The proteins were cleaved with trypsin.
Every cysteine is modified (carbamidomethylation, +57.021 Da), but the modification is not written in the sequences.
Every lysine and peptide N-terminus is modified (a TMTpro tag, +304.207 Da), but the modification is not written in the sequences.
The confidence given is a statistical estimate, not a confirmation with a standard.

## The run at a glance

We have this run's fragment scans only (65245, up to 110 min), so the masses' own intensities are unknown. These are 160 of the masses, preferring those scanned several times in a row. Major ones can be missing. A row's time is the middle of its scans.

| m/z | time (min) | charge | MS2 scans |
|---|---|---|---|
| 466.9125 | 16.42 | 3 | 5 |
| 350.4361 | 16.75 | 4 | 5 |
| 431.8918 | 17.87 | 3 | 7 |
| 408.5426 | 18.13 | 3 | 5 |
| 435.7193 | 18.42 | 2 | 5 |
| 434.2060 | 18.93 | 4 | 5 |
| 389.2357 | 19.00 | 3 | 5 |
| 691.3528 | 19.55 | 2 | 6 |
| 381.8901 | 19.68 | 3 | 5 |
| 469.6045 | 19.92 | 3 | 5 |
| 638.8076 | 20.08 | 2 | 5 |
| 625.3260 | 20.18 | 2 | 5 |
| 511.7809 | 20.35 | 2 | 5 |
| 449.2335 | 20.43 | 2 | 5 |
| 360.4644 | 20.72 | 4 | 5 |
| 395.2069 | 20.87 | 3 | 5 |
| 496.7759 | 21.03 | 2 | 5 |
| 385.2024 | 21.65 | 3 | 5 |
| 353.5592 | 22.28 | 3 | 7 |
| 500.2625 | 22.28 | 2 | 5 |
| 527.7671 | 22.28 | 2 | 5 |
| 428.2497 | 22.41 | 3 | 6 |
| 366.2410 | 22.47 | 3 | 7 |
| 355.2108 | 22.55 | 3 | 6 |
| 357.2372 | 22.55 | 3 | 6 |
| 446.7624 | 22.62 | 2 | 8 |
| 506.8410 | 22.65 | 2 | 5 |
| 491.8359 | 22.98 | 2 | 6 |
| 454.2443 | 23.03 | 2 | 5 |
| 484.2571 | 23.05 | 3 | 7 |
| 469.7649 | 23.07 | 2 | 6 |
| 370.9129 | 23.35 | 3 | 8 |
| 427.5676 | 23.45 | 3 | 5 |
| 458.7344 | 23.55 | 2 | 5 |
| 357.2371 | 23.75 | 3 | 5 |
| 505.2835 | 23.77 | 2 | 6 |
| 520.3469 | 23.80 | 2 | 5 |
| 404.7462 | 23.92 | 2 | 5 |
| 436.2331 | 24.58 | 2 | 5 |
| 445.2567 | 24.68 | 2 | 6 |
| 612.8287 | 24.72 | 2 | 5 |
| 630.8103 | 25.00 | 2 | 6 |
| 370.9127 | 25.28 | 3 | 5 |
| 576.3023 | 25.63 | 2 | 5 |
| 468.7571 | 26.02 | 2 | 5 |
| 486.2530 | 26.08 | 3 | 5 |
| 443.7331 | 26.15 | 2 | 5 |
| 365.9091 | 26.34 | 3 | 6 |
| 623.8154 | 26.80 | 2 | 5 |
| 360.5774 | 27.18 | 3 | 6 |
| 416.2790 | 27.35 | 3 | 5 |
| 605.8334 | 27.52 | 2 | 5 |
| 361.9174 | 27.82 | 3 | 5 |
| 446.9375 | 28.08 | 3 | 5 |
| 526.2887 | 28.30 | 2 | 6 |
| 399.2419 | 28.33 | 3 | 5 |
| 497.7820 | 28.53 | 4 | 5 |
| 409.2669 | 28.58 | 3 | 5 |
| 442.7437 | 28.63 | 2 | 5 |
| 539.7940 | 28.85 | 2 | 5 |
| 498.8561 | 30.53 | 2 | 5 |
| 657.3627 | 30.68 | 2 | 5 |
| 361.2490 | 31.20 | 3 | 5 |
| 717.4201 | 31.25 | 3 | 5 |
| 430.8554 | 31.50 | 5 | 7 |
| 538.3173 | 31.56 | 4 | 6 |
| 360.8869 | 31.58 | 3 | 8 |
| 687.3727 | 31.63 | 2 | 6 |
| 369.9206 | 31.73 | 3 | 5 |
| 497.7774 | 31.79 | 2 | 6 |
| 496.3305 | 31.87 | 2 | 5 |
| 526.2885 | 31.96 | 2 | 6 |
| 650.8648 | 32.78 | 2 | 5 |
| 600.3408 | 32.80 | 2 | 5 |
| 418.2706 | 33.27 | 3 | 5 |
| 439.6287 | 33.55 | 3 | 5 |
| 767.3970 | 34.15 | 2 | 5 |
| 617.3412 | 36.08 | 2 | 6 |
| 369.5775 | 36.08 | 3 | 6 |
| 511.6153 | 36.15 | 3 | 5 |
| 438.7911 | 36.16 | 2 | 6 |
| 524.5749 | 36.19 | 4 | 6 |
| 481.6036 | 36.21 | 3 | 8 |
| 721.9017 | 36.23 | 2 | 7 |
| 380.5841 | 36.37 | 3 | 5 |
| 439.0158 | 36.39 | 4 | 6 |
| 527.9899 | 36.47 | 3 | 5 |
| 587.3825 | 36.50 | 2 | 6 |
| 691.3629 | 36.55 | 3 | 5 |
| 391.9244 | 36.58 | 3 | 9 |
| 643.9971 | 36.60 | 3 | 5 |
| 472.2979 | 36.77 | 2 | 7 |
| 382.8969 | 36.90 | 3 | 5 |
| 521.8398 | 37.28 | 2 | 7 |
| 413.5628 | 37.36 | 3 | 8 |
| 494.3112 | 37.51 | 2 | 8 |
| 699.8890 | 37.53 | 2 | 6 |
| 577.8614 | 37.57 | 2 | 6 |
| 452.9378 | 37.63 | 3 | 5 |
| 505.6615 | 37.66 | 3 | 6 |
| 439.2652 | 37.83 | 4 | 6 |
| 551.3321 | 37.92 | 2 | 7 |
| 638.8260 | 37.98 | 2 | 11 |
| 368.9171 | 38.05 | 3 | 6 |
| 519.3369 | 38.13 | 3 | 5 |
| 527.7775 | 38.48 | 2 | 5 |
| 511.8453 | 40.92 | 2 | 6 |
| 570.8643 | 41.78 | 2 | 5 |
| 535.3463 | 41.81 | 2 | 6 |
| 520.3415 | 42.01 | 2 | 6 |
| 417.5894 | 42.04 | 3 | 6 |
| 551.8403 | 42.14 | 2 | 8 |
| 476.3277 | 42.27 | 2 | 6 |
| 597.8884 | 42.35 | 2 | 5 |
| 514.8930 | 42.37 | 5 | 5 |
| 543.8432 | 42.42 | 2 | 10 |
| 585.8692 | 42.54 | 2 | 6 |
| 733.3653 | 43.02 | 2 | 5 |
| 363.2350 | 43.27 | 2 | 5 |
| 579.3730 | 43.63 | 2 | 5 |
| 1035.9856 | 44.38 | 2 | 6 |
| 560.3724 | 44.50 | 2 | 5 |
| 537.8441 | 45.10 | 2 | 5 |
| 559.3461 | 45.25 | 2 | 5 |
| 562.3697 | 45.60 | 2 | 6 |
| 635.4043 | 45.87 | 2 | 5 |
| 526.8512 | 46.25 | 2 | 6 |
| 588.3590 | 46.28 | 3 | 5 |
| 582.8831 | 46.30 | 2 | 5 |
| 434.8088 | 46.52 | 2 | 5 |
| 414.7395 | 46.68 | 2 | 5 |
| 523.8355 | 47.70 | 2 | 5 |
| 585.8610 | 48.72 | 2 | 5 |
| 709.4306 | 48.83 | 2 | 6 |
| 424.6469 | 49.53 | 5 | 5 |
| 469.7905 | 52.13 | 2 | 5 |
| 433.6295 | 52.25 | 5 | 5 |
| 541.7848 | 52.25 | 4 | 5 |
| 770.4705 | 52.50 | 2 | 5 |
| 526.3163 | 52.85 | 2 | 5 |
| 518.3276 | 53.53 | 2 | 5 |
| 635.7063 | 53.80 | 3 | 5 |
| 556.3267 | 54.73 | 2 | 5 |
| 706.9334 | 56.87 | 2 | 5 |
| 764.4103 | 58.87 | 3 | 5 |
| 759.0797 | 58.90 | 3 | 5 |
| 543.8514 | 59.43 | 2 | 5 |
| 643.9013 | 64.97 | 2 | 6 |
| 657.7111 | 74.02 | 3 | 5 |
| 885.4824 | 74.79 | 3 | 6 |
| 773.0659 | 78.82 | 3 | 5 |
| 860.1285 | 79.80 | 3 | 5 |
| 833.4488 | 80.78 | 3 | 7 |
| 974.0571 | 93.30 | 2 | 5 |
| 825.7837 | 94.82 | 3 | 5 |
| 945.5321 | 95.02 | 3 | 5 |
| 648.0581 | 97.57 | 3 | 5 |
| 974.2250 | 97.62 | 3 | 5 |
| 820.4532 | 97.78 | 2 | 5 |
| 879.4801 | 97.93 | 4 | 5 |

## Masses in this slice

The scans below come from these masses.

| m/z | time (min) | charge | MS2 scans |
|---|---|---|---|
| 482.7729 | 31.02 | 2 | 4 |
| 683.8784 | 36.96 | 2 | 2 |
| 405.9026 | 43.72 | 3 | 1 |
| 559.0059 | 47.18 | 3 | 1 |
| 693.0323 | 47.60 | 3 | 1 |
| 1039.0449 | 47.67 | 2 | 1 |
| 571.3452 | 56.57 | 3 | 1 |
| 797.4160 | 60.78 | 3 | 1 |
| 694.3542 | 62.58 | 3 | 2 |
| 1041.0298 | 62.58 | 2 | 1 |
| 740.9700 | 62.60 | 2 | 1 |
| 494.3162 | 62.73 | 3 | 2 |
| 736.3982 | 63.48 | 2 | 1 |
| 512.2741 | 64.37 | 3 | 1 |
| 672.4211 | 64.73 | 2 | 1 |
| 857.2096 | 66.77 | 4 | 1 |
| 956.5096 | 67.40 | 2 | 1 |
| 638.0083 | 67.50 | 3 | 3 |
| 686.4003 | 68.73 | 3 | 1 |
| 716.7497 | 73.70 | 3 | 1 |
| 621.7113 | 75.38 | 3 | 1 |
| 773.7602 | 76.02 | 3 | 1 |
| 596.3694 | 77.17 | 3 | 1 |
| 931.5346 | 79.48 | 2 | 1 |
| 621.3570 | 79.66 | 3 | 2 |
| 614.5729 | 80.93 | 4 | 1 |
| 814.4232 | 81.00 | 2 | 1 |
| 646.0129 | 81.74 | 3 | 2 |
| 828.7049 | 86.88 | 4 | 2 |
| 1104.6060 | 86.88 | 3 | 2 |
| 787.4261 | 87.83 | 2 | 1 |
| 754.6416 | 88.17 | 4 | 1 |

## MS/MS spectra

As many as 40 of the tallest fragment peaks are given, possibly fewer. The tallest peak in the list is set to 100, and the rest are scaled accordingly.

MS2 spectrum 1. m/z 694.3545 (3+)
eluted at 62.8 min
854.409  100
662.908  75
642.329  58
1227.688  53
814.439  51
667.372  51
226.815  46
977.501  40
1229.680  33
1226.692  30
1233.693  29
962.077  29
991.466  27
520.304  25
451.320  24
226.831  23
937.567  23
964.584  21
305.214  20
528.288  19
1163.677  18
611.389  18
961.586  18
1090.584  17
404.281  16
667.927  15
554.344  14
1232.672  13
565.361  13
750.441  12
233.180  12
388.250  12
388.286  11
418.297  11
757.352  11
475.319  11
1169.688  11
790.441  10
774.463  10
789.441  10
Fragment annotation:
intact tag	305.21
b2+	520.30
y4+	528.29
y5+	642.33
b3+	667.37
y6+	757.35
b4+	814.44
y7+	854.41
b5+	977.50
y8+	991.47
b6+	1090.58
Assignment: SQFFYIHPDNPQQR
Est. probability: 99%
Other possibilities: none close

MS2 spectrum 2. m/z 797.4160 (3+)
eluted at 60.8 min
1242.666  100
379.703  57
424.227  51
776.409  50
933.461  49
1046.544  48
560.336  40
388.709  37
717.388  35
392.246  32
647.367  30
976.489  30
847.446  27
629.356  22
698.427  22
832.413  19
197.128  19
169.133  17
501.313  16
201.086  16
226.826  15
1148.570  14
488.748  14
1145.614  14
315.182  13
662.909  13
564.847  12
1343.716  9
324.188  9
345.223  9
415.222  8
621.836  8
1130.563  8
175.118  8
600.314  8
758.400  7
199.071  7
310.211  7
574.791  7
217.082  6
Fragment annotation:
internal PV-CO	169.13
y1+	175.12
internal PV	197.13
internal SE-H2O	199.07
internal EA	201.09
internal SE	217.08
internal PVI	310.21
y3+	345.22
b1+	392.25
y5+	501.31
b3+	560.34
y12++	621.84
b4-H2O+	629.36
b4+	647.37
y7+	717.39
b5-H2O+	758.40
b5+	776.41
y8+	832.41
b6+	847.45
y9+	933.46
b7+	976.49
y10+	1046.54
b9-H2O+	1130.56
y11+	1145.61
b9+	1148.57
y12+	1242.67
y13+	1343.72
Assignment: SPASEAEATPVITDSEGVAVR
Est. probability: 99%
Other possibilities: none close

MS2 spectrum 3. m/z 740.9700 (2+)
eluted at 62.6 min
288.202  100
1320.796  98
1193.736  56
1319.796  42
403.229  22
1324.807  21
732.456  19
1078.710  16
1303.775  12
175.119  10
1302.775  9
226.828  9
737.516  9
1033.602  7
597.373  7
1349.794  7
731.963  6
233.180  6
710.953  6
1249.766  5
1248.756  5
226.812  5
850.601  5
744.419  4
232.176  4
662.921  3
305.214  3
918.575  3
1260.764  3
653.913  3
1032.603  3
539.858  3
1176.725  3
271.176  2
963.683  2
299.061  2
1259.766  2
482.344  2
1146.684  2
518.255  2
Fragment annotation:
y1+	175.12
y2-NH3+	271.18
y2+	288.20
intact tag	305.21
y3+	403.23
y4+	518.26
b4++	539.86
b5++	597.37
b6++	653.91
parent-H2O++	731.96
parent-NH3++	732.46
b1+	737.52
y6+	744.42
b2+	850.60
b3+	963.68
b4+	1078.71
b5+	1193.74
Assignment: KILDDLR
Est. probability: 99%
Other possibilities: none close

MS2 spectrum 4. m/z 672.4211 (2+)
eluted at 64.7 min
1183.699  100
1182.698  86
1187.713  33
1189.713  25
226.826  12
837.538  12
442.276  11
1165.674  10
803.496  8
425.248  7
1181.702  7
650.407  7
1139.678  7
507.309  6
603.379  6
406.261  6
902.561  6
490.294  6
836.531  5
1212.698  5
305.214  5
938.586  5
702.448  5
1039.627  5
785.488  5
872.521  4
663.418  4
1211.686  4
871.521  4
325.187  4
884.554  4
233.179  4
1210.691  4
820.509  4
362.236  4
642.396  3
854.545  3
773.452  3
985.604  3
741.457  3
Fragment annotation:
intact tag	305.21
b1+	362.24
y4-NH3+	425.25
y4+	442.28
b2+	490.29
b3+	603.38
y6+	642.40
parent-H2O++	663.42
b4+	702.45
y7+	741.46
b5-H2O+	785.49
b5+	803.50
y8-H2O+	836.53
y8+	854.55
b6-H2O+	884.55
b6+	902.56
Assignment: GQLVTVPLGR
Est. probability: 99%
Other possibilities: none close

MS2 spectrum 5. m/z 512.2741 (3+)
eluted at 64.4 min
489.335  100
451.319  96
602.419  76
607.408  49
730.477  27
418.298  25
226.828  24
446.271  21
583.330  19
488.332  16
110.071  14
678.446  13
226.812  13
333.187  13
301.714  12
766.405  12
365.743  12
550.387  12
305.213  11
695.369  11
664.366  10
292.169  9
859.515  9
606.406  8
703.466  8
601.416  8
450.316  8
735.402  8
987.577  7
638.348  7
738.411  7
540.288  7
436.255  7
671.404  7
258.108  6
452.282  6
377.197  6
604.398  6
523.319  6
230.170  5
Fragment annotation:
H immonium	110.07
y5++	292.17
intact tag	305.21
y3+	333.19
y4+	446.27
b1+	452.28
b2+	523.32
y5+	583.33
b3+	638.35
b4+	695.37
a5+	738.41
b5+	766.41
Assignment: FADGAWHLGTR
Est. probability: 99%
Other possibilities: none close
Looks chimeric with: LALQEAGVK (3+), giving y1+ 451.32, b2+ 489.34, y2+ 550.39, b3+ 602.42, y3+ 607.41, y4+ 678.45, b4+ 730.48, b5+ 859.52, b7+ 987.58

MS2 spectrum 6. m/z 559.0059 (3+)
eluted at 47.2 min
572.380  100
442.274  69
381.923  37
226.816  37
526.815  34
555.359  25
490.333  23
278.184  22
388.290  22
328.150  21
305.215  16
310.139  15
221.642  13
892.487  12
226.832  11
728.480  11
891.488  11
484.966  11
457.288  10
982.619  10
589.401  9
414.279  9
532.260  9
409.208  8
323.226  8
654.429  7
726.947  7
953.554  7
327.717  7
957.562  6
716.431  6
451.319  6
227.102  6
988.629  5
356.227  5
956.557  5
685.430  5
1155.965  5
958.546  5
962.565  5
Fragment annotation:
b1++	221.64
internal PE	227.10
b2++	278.18
intact tag	305.22
internal PET-H2O	310.14
b3++	327.72
internal PET	328.15
b4++	356.23
a1+	414.28
b1+	442.27
internal GK	490.33
y5+	532.26
b2+	555.36
b5++	572.38
internal VGK	589.40
b3+	654.43
b7++	685.43
internal GKPE	716.43
b8-H2O++	726.95
Assignment: HLVGKPETVS
Est. probability: 99%
Other possibilities: none close

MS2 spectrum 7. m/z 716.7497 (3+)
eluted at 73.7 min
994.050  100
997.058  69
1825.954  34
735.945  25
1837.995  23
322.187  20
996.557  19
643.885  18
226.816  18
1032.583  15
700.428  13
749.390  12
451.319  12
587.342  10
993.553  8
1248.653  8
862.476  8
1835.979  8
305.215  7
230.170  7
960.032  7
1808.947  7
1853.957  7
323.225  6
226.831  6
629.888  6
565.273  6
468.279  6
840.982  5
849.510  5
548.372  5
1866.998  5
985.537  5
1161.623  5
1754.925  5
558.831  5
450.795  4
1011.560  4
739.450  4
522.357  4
Fragment annotation:
intact tag	305.22
y2+	322.19
b2++	450.80
b1+	468.28
b4++	558.83
y4+	565.27
b5++	587.34
b6++	643.89
b7++	700.43
b8++	735.95
y6+	749.39
y12++	840.98
b10++	849.51
y7+	862.48
y9+	1032.58
y10+	1161.62
y11+	1248.65
Assignment: YKSEGLIAINEFR
Est. probability: 99%
Other possibilities: none close

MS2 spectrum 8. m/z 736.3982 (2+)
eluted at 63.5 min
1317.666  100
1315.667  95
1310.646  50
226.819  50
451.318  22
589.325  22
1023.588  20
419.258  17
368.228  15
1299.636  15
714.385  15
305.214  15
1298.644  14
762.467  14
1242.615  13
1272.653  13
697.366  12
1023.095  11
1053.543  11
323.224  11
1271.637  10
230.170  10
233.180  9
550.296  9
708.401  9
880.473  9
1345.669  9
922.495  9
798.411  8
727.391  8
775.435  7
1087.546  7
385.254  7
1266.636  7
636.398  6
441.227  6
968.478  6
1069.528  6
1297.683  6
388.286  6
Fragment annotation:
intact tag	305.21
y3-NH3+	368.23
y3+	385.25
b1+	419.26
b2+	550.30
b3+	697.37
parent-H2O++	727.39
y7+	775.44
b4+	798.41
y8+	922.50
b6-H2O+	968.48
y9+	1053.54
b7-H2O+	1069.53
b7+	1087.55
b9+	1297.68
Assignment: NMFTTSTPLR
Est. probability: 99%
Other possibilities: none close

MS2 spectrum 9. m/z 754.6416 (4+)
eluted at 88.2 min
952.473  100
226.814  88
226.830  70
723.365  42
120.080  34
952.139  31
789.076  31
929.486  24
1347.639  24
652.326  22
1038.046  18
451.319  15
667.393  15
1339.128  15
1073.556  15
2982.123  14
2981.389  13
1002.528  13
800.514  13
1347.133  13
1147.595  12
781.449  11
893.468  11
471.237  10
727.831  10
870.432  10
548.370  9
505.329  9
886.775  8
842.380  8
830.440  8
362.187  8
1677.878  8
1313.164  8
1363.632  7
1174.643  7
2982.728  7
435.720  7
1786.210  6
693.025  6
Fragment annotation:
F immonium	120.08
b3+	652.33
b4+	723.37
b5+	870.43
y16++	893.47
y18++	1002.53
y19++	1038.05
y20++	1073.56
Assignment: AM[+15.9949]EAFAAFASDLDAATQQQLARGRR
Est. probability: 90%
Other possibilities: none close

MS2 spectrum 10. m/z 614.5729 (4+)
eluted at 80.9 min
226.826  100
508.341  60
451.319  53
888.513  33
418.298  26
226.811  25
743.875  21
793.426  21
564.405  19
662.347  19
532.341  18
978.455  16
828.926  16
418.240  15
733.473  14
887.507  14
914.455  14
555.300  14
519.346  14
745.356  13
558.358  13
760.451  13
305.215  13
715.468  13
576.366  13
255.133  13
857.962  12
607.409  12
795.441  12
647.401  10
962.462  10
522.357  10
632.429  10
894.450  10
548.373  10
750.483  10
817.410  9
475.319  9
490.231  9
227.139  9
Fragment annotation:
intact tag	305.22
y4+	418.24
y5+	555.30
b8++	662.35
b9++	743.88
b11++	828.93
b12++	894.45
Assignment: FSEERLQEYVAMLHTAAR
Est. probability: 85%
Other possibilities: anything else (confidence 15%)

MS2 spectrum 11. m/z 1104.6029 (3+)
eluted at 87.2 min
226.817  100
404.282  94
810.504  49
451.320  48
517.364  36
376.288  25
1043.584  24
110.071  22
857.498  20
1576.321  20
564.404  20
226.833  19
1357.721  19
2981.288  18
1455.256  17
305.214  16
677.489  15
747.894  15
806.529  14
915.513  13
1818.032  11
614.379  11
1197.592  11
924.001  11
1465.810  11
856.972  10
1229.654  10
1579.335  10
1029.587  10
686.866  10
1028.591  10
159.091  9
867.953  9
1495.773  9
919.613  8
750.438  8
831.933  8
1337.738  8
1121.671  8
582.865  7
Fragment annotation:
H immonium	110.07
W immonium	159.09
intact tag	305.21
a1+	376.29
b1+	404.28
y1+	451.32
b2+	517.36
y2+	564.40
y3+	677.49
b9++	747.89
y4+	806.53
b11++	831.93
b5+	857.50
y5+	919.61
b13++	924.00
b6+	1043.58
y7+	1121.67
b7+	1229.65
y9+	1337.74
b8+	1357.72
y11+	1465.81
y15+	1818.03
Assignment: VLPENWWQHPAALGATDSDIEIIK
Est. probability: 99%
Other possibilities: none close

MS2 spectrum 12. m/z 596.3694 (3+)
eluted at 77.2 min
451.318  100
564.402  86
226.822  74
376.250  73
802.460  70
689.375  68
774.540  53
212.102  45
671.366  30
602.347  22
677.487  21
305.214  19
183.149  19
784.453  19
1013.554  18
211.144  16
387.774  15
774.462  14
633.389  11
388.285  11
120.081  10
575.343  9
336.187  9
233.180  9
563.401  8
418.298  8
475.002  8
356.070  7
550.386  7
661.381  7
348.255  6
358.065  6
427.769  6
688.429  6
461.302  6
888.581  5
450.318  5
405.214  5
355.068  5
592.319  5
Fragment annotation:
internal LP-CO	183.15
internal LP	211.14
internal PN	212.10
intact tag	305.21
a1+	348.26
b1+	376.25
y4++	387.77
y1+	451.32
y2+	564.40
b3+	602.35
a4+	661.38
b4-H2O+	671.37
y3+	677.49
b4+	689.38
a5+	774.46
y4+	774.54
b5-H2O+	784.45
b5+	802.46
y5+	888.58
b7+	1013.55
Assignment: APESLPNPLLK
Est. probability: 99%
Other possibilities: none close

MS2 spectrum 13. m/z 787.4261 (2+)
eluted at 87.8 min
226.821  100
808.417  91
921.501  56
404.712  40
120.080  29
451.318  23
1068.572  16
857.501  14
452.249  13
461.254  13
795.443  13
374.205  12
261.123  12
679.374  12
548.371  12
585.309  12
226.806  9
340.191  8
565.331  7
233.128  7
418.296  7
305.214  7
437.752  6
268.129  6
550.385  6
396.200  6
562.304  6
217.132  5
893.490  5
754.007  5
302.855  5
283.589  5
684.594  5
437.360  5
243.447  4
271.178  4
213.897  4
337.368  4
Fragment annotation:
F immonium	120.08
intact tag	305.21
b1+	452.25
b2+	565.33
b3+	679.37
b4+	808.42
b5-CH4SO+	857.50
b5+	921.50
b6+	1068.57
Assignment: M[+15.9949]LNELFTTTAI
Est. probability: 99%
Other possibilities: none close

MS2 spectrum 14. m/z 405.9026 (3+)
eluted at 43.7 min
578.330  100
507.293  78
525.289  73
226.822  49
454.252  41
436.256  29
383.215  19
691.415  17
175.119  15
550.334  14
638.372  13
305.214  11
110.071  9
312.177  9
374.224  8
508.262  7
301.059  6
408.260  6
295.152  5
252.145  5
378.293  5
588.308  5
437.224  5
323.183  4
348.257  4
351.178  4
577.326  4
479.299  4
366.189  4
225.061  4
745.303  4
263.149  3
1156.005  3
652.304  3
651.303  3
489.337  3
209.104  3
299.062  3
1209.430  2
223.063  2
Fragment annotation:
H immonium	110.07
y1+	175.12
internal AH	209.10
y5++	263.15
y2-NH3+	295.15
intact tag	305.21
y2+	312.18
internal AAAH	351.18
y3-NH3+	366.19
y3+	383.22
a1+	408.26
b1+	436.26
y4-NH3+	437.22
y4+	454.25
a2+	479.30
b2+	507.29
y5-NH3+	508.26
y5+	525.29
a3+	550.33
b3+	578.33
y6+	638.37
b4+	691.42
Assignment: MAAIAAAHR
Est. probability: 99%
Other possibilities: none close

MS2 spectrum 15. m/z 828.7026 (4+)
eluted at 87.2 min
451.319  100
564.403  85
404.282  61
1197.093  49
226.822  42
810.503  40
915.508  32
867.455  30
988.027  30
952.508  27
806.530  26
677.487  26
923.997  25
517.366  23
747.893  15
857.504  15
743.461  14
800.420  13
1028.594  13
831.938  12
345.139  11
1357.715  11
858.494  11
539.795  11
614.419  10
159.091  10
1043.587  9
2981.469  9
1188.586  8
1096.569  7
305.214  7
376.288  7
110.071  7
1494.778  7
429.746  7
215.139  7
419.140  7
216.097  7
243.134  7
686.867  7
Same neutral mass as scan 11, in a different charge state and at about the same time. Shared peaks include scan 11's b8+, b9++, b11++, b13++, y1+, y2+, y3+ and y4+.
Fragment annotation:
H immonium	110.07
W immonium	159.09
internal IE-CO	215.14
internal IE	243.13
intact tag	305.21
internal GATD	345.14
a1+	376.29
b1+	404.28
internal TDSD	419.14
y1+	451.32
b2+	517.37
y2+	564.40
b3+	614.42
y3+	677.49
b4+	743.46
b9++	747.89
y4+	806.53
b11++	831.94
b5+	857.50
b12++	867.46
b13++	924.00
b14++	952.51
b15++	988.03
b6+	1043.59
b19-NH3++	1188.59
b19++	1197.09
b8+	1357.72
b9+	1494.78
Assignment: VLPENWWQHPAALGATDSDIEIIK
Est. probability: 99%
Other possibilities: none close

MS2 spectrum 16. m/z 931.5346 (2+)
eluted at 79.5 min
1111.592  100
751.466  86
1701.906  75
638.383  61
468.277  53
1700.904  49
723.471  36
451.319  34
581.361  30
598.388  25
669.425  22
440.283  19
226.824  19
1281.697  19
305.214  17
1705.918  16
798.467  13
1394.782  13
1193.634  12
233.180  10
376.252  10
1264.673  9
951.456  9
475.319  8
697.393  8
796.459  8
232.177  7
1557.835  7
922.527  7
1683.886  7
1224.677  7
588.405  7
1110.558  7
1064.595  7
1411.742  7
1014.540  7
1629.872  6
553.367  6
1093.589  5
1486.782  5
Fragment annotation:
intact tag	305.21
a1+	440.28
y1+	451.32
b1+	468.28
a2+	553.37
b2+	581.36
y2+	598.39
b3+	638.38
y3+	669.43
a4+	723.47
b4+	751.47
y4+	798.47
parent-H2O++	922.53
y6+	1014.54
b7+	1064.60
y7-H2O+	1093.59
y7+	1111.59
b8+	1193.63
y8+	1224.68
b9+	1264.67
y9+	1281.70
y10+	1394.78
b10+	1411.74
Assignment: YLGLPSEEAFK
Est. probability: 99%
Other possibilities: none close

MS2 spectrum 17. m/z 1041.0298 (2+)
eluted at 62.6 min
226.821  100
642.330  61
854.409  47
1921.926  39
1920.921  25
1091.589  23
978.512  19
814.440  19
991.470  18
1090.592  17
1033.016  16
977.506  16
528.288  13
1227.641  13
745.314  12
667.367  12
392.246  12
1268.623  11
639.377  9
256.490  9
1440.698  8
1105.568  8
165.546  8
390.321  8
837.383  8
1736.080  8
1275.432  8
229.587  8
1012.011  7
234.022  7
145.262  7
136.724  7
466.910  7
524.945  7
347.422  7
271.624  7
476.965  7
Same neutral mass as scan 1, in a different charge state and at about the same time. Shared peaks include scan 1's b3+, b4+, b5+, b6+, y4+, y5+, y7+ and y8+.
Fragment annotation:
b1+	392.25
y4+	528.29
a3+	639.38
y5+	642.33
b3+	667.37
b4+	814.44
y7-NH3+	837.38
y7+	854.41
b5+	977.51
b5+ isotope	978.51
y8+	991.47
b6+	1090.59
b6+ isotope	1091.59
b7+	1227.64
Assignment: SQFFYIHPDNPQQR
Est. probability: 99%
Other possibilities: none close

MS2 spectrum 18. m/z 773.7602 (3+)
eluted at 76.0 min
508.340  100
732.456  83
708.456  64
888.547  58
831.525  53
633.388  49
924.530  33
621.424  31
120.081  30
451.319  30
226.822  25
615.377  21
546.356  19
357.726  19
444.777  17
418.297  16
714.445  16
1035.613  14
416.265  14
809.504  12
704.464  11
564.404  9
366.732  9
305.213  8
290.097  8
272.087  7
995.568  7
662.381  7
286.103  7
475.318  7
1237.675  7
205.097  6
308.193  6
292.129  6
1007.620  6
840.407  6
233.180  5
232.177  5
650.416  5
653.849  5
Fragment annotation:
F immonium	120.08
internal GF	205.10
internal SDS-H2O	272.09
internal SDS	290.10
internal GFS	292.13
intact tag	305.21
b1+	418.30
y1+	451.32
b2+	475.32
y2+	508.34
b3+	546.36
b4-H2O+	615.38
y3+	621.42
b4+	633.39
a5+	704.46
y4+	708.46
b5-H2O+	714.45
b5+	732.46
y5+	809.50
b6+	831.53
b7+	888.55
y6+	924.53
y7+	995.57
a8+	1007.62
b8+	1035.61
b10+	1237.68
Assignment: LGASVVGFSDSAN[+0.9840]TSLGK
Est. probability: 99%
Other possibilities: none close

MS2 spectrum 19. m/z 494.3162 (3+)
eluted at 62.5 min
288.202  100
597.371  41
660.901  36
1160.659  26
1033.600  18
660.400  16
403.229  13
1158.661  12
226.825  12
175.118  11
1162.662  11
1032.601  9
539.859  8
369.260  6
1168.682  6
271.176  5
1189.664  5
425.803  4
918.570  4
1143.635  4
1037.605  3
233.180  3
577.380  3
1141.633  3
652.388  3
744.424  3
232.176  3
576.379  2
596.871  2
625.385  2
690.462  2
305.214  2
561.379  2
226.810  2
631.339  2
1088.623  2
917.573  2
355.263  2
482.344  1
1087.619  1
The same neutral mass as scan 3, at another charge and at about the same time. Shared peaks include that scan's b4++, b5++, y1+, y2+, y3+ and y6+.
Fragment annotation:
y1+	175.12
y2-NH3+	271.18
y2+	288.20
intact tag	305.21
b1++	369.26
y3+	403.23
b2++	425.80
b3++	482.34
b4++	539.86
b5++	597.37
y5+	631.34
y6+	744.42
Assignment: KILDDLR
Est. probability: 99%
Other possibilities: none close

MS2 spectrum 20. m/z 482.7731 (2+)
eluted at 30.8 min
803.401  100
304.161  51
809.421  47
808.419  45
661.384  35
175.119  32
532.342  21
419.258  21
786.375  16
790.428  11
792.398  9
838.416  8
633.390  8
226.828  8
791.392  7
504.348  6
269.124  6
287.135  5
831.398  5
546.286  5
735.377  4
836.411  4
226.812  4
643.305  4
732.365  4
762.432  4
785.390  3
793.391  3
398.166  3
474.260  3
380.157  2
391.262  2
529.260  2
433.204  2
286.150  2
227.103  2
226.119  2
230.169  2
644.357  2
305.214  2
Fragment annotation: nothing assigned
Assignment: unassigned

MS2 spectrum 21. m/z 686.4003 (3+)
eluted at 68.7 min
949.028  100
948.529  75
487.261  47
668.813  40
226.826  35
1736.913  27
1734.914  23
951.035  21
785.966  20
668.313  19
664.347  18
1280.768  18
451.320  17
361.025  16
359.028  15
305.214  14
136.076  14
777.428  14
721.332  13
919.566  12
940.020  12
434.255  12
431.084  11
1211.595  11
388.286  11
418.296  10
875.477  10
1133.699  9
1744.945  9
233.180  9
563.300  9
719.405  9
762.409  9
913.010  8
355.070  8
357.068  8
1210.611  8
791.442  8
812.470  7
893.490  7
Fragment annotation:
intact tag	305.21
b1+	434.26
y5+	487.26
b2+	563.30
b3+	664.35
b4+	777.43
b8++	785.97
y12++	812.47
y6+	919.57
y8+	1133.70
y9+	1280.77
Assignment: EETIFTLKPGTGR
Est. probability: 99%
Other possibilities: none close

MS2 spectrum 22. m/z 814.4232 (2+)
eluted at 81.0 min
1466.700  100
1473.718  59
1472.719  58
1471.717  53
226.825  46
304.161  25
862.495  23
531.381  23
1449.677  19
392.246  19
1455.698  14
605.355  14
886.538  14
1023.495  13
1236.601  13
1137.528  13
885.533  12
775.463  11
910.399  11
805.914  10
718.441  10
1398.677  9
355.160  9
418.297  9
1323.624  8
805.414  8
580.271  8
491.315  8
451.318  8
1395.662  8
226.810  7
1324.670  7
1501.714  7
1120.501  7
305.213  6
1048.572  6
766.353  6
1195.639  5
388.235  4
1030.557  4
Fragment annotation:
y2+	304.16
intact tag	305.21
b1+	392.25
b2+	491.32
y4+	580.27
b3+	605.36
b4+	718.44
y5+	766.35
b5+	775.46
parent-H2O++	805.41
parent-NH3++	805.91
b6+	862.50
y7+	910.40
y8+	1023.50
b7-H2O+	1030.56
b7+	1048.57
y9-NH3+	1120.50
y9+	1137.53
b8+	1195.64
y10+	1236.60
b9+	1324.67
Assignment: SVNLGSWFEER
Est. probability: 99%
Other possibilities: none close

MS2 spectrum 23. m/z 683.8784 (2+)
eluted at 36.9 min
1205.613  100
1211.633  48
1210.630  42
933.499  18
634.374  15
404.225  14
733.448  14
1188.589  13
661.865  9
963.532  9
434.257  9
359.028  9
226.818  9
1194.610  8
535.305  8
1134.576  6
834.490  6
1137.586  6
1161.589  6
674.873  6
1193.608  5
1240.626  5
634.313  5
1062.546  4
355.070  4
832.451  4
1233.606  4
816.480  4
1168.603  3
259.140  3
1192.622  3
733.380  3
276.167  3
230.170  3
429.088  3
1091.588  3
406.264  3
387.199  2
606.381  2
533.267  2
Fragment annotation:
y2-NH3+	259.14
y2+	276.17
y3-NH3+	387.20
y3+	404.23
a1+	406.26
b1+	434.26
y4+	533.27
b2+	535.31
a3+	606.38
y5+	634.31
b3+	634.37
parent-H2O++	674.87
y6+	733.38
b4+	733.45
b5-H2O+	816.48
y7+	832.45
b5+	834.49
y8+	933.50
b6+	963.53
b7+	1091.59
Assignment: ETVVTEQTR
Est. probability: 99%
Other possibilities: none close

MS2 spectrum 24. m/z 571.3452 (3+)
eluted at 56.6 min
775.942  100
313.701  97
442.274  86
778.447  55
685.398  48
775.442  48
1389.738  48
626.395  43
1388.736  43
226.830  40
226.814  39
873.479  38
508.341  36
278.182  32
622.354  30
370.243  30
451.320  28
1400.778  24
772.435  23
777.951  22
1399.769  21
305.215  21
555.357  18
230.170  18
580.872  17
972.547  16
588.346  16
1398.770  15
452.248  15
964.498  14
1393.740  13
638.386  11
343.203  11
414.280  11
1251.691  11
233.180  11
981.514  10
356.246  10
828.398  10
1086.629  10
Fragment annotation:
b2++	278.18
intact tag	305.22
b3++	313.70
y7++	343.20
b4++	370.24
a1+	414.28
b1+	442.27
b2+	555.36
y6+	588.35
b3+	626.40
y7+	685.40
y8+	772.44
y9+	873.48
y10+	972.55
Assignment: HIAIVTSPTGAAIR at M+1
Est. probability: 99%
Other possibilities: none close

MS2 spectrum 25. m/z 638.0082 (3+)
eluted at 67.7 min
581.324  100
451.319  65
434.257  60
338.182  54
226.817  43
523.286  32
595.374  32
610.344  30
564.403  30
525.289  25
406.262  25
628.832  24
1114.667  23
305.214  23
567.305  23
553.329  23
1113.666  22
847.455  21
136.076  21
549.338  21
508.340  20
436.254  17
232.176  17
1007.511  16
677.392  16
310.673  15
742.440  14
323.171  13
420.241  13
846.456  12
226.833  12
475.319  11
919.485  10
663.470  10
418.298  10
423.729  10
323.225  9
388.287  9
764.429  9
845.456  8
Fragment annotation:
Y immonium	136.08
intact tag	305.21
b1+	436.25
y1+	451.32
y2+	508.34
b2+	549.34
y3+	595.37
b3+	677.39
y4+	742.44
b4+	764.43
b6+	1007.51
Assignment: MLQSNEYFSGK
Est. probability: 99%
Other possibilities: none close

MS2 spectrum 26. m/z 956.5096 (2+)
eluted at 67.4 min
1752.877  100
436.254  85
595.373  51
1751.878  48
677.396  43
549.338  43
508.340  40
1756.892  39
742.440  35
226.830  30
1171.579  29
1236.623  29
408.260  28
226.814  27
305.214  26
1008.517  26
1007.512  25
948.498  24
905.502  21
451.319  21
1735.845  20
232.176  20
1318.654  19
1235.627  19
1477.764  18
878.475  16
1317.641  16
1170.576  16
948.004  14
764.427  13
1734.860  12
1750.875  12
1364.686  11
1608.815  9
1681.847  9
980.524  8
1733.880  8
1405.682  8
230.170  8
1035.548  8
The same neutral mass as scan 25, at another charge and at about the same time. The peaks in common include scan 25's b2+, b3+, b4+, b6+, y1+, y2+, y3+ and y4+.
Fragment annotation:
intact tag	305.21
a1+	408.26
b1+	436.25
y1+	451.32
y2+	508.34
b2+	549.34
y3+	595.37
b3+	677.40
y4+	742.44
b4+	764.43
b5+	878.48
y5+	905.50
parent-NH3++	948.00
parent-NH3++ isotope	948.50
b6+	1007.51
b6+ isotope	1008.52
b7+	1170.58
y8+	1235.63
b8+	1317.64
b8+ isotope	1318.65
Assignment: MLQSNEYFSGK
Est. probability: 99%
Other possibilities: none close

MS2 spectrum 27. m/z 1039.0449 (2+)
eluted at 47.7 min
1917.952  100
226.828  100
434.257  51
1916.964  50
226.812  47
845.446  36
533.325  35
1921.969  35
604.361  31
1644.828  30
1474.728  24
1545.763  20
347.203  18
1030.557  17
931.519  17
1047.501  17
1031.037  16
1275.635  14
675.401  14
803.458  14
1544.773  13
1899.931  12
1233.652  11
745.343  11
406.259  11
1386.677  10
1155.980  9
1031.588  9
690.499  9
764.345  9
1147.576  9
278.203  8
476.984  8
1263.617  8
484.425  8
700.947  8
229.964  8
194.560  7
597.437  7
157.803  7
Fragment annotation:
y3+	347.20
a1+	406.26
b1+	434.26
b2+	533.33
b3+	604.36
b4+	675.40
b5+	803.46
y7+	845.45
b6+	931.52
y9+	1047.50
y14+	1544.77
Assignment: EVAAQQVSDQQLETAR
Est. probability: 99%
Other possibilities: none close

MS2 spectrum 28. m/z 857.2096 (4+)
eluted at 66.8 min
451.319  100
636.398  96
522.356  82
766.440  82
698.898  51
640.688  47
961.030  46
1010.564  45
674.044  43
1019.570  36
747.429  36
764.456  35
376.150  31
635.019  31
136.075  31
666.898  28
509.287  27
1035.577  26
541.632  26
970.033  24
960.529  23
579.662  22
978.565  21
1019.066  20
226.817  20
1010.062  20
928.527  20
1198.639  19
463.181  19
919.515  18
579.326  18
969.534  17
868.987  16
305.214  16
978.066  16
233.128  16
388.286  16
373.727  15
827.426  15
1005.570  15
Fragment annotation:
Y immonium	136.08
intact tag	305.21
internal IM[+15.9949]D	376.15
y1+	451.32
internal PYDS	463.18
y2+	522.36
b8+++	541.63
b9+++	579.33
b9+++ isotope	579.66
y3+	636.40
b6++	698.90
b7++	747.43
y4+	764.46
b4+	827.43
b11-H2O++	960.53
b11-H2O++ isotope	961.03
b11++	969.53
b11++ isotope	970.03
b12-H2O++	1010.06
b12-H2O++ isotope	1010.56
b12++	1019.07
b12++ isotope	1019.57
Assignment: FIM[+15.9949]DKHPEITTVPYDSYQNAK
Est. probability: 99%
Other possibilities: none close

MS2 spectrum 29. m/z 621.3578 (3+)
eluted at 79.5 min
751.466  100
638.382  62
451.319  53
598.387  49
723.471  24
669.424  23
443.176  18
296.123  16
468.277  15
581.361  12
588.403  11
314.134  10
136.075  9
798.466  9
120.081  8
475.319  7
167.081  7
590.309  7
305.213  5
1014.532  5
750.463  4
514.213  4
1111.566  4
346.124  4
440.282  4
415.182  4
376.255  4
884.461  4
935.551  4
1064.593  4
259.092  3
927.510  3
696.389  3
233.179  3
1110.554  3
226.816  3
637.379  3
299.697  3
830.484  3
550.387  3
Same neutral mass as scan 16, in a different charge state and at about the same time. Recurring here: scan 16's b3+, b4+, b7+, y1+, y2+, y3+, y4+ and y6+.
Fragment annotation:
F immonium	120.08
Y immonium	136.08
internal EE	259.09
internal PSE-H2O	296.12
y2++	299.70
intact tag	305.21
internal PSE	314.13
internal SEE	346.12
a1+	440.28
internal PSEE	443.18
y1+	451.32
b1+	468.28
internal PSEEA	514.21
b2+	581.36
y2+	598.39
b3+	638.38
y3+	669.42
a4+	723.47
b4+	751.47
y4+	798.47
y5+	927.51
b6+	935.55
y6+	1014.53
b7+	1064.59
Assignment: YLGLPSEEAFK
Est. probability: 99%
Other possibilities: none close

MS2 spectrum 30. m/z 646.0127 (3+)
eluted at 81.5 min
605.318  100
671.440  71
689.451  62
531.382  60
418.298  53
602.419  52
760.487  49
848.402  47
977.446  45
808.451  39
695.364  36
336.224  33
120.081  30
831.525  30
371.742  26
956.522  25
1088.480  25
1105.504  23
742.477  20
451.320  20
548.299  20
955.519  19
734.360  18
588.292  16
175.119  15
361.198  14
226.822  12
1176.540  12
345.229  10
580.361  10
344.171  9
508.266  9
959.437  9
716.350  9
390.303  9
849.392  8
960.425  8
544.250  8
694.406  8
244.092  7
Fragment annotation:
F immonium	120.08
y1+	175.12
internal EN	244.09
y2-NH3+	344.17
y2+	361.20
a1+	390.30
b1+	418.30
y3+	508.27
b2+	531.38
y8-H2O++	544.25
y4-NH3+	588.29
b3+	602.42
y4+	605.32
b4-H2O+	671.44
b4+	689.45
y5-H2O+	716.35
y5+	734.36
b5-H2O+	742.48
b5+	760.49
b6+	831.53
y6+	848.40
y7-H2O+	959.44
y7-NH3+	960.43
y7+	977.45
y8-NH3+	1088.48
y8+	1105.50
y9+	1176.54
Assignment: LLASAAQENEPFWR
Est. probability: 99%
Other possibilities: none close
Looks chimeric with: NEFIFIATNEK (3+), giving y1+ 451.32, b2+ 548.30, y2+ 580.36, y3+ 694.41, b3+ 695.36, b4+ 808.45, b5+ 955.52

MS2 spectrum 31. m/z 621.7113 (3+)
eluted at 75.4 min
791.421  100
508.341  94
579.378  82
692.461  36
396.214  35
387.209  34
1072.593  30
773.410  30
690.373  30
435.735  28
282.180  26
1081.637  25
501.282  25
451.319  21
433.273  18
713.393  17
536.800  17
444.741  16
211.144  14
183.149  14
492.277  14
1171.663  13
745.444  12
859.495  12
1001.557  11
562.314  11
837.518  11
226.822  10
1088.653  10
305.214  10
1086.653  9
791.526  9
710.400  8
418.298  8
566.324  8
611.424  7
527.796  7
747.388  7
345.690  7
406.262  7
Fragment annotation:
internal PL-CO	183.15
internal PL	211.14
internal PLA	282.18
intact tag	305.21
b1+	433.27
y1+	451.32
y2+	508.34
b2+	562.31
y3+	579.38
b3+	690.37
y4+	692.46
b4-H2O+	773.41
b4+	791.42
y5+	791.53
b6+	1001.56
b7+	1072.59
b8+	1171.66
Assignment: QEQTPLAVIAGK
Est. probability: 99%
Other possibilities: none close

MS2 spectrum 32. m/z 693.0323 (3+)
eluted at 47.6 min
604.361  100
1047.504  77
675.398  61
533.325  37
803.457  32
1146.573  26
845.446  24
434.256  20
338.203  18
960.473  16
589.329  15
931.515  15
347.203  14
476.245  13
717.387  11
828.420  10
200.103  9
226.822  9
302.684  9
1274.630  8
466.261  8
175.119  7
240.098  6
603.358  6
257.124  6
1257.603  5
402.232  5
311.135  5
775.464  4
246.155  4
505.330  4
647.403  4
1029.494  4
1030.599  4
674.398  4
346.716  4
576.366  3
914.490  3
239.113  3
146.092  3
The same neutral mass as scan 27, at another charge and at about the same time. Shared peaks include scan 27's b2+, b3+, b4+, b5+, b6+, y3+, y7+ and y9+.
Fragment annotation:
y1+	175.12
internal AQ	200.10
y2+	246.16
internal QQ	257.12
y3+	347.20
b1+	434.26
y4+	476.25
a2+	505.33
b2+	533.33
a3+	576.37
y5+	589.33
b3+	604.36
a4+	647.40
b4+	675.40
y6+	717.39
a5+	775.46
b5+	803.46
y7-NH3+	828.42
y7+	845.45
b6-NH3+	914.49
b6+	931.52
y8+	960.47
y9-H2O+	1029.49
y9+	1047.50
y10+	1146.57
y11-NH3+	1257.60
y11+	1274.63
Assignment: EVAAQQVSDQQLETAR
Est. probability: 99%
Other possibilities: none close

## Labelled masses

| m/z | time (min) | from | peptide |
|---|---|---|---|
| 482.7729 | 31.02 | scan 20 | not assigned |
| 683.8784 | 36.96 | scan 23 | ETVVTEQTR |
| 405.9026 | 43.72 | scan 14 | MAAIAAAHR |
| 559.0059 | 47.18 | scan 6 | HLVGKPETVS |
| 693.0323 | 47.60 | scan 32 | EVAAQQVSDQQLETAR |
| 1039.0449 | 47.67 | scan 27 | EVAAQQVSDQQLETAR |
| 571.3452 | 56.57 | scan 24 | HIAIVTSPTGAAIR at M+1 |
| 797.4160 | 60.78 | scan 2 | SPASEAEATPVITDSEGVAVR |
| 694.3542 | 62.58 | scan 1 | SQFFYIHPDNPQQR |
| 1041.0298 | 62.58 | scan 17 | SQFFYIHPDNPQQR |
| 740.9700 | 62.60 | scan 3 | KILDDLR |
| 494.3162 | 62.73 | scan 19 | KILDDLR |
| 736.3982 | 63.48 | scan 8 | NMFTTSTPLR |
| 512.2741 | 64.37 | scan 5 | FADGAWHLGTR |
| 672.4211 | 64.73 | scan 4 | GQLVTVPLGR |
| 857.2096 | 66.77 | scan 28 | FIM[+15.9949]DKHPEITTVPYDSYQNAK |
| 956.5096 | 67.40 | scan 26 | MLQSNEYFSGK |
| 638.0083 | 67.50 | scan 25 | MLQSNEYFSGK |
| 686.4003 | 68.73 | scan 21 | EETIFTLKPGTGR |
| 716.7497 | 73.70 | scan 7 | YKSEGLIAINEFR |
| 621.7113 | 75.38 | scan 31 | QEQTPLAVIAGK |
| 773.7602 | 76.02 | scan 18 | LGASVVGFSDSAN[+0.9840]TSLGK |
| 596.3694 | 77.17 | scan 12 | APESLPNPLLK |
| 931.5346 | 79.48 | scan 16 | YLGLPSEEAFK |
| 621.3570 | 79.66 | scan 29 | YLGLPSEEAFK |
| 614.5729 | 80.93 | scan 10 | FSEERLQEYVAMLHTAAR |
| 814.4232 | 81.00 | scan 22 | SVNLGSWFEER |
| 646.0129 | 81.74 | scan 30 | LLASAAQENEPFWR |
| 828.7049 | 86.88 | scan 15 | VLPENWWQHPAALGATDSDIEIIK |
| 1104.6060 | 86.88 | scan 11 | VLPENWWQHPAALGATDSDIEIIK |
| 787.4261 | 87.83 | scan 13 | M[+15.9949]LNELFTTTAI |
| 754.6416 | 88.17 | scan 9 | AM[+15.9949]EAFAAFASDLDAATQQQLARGRR |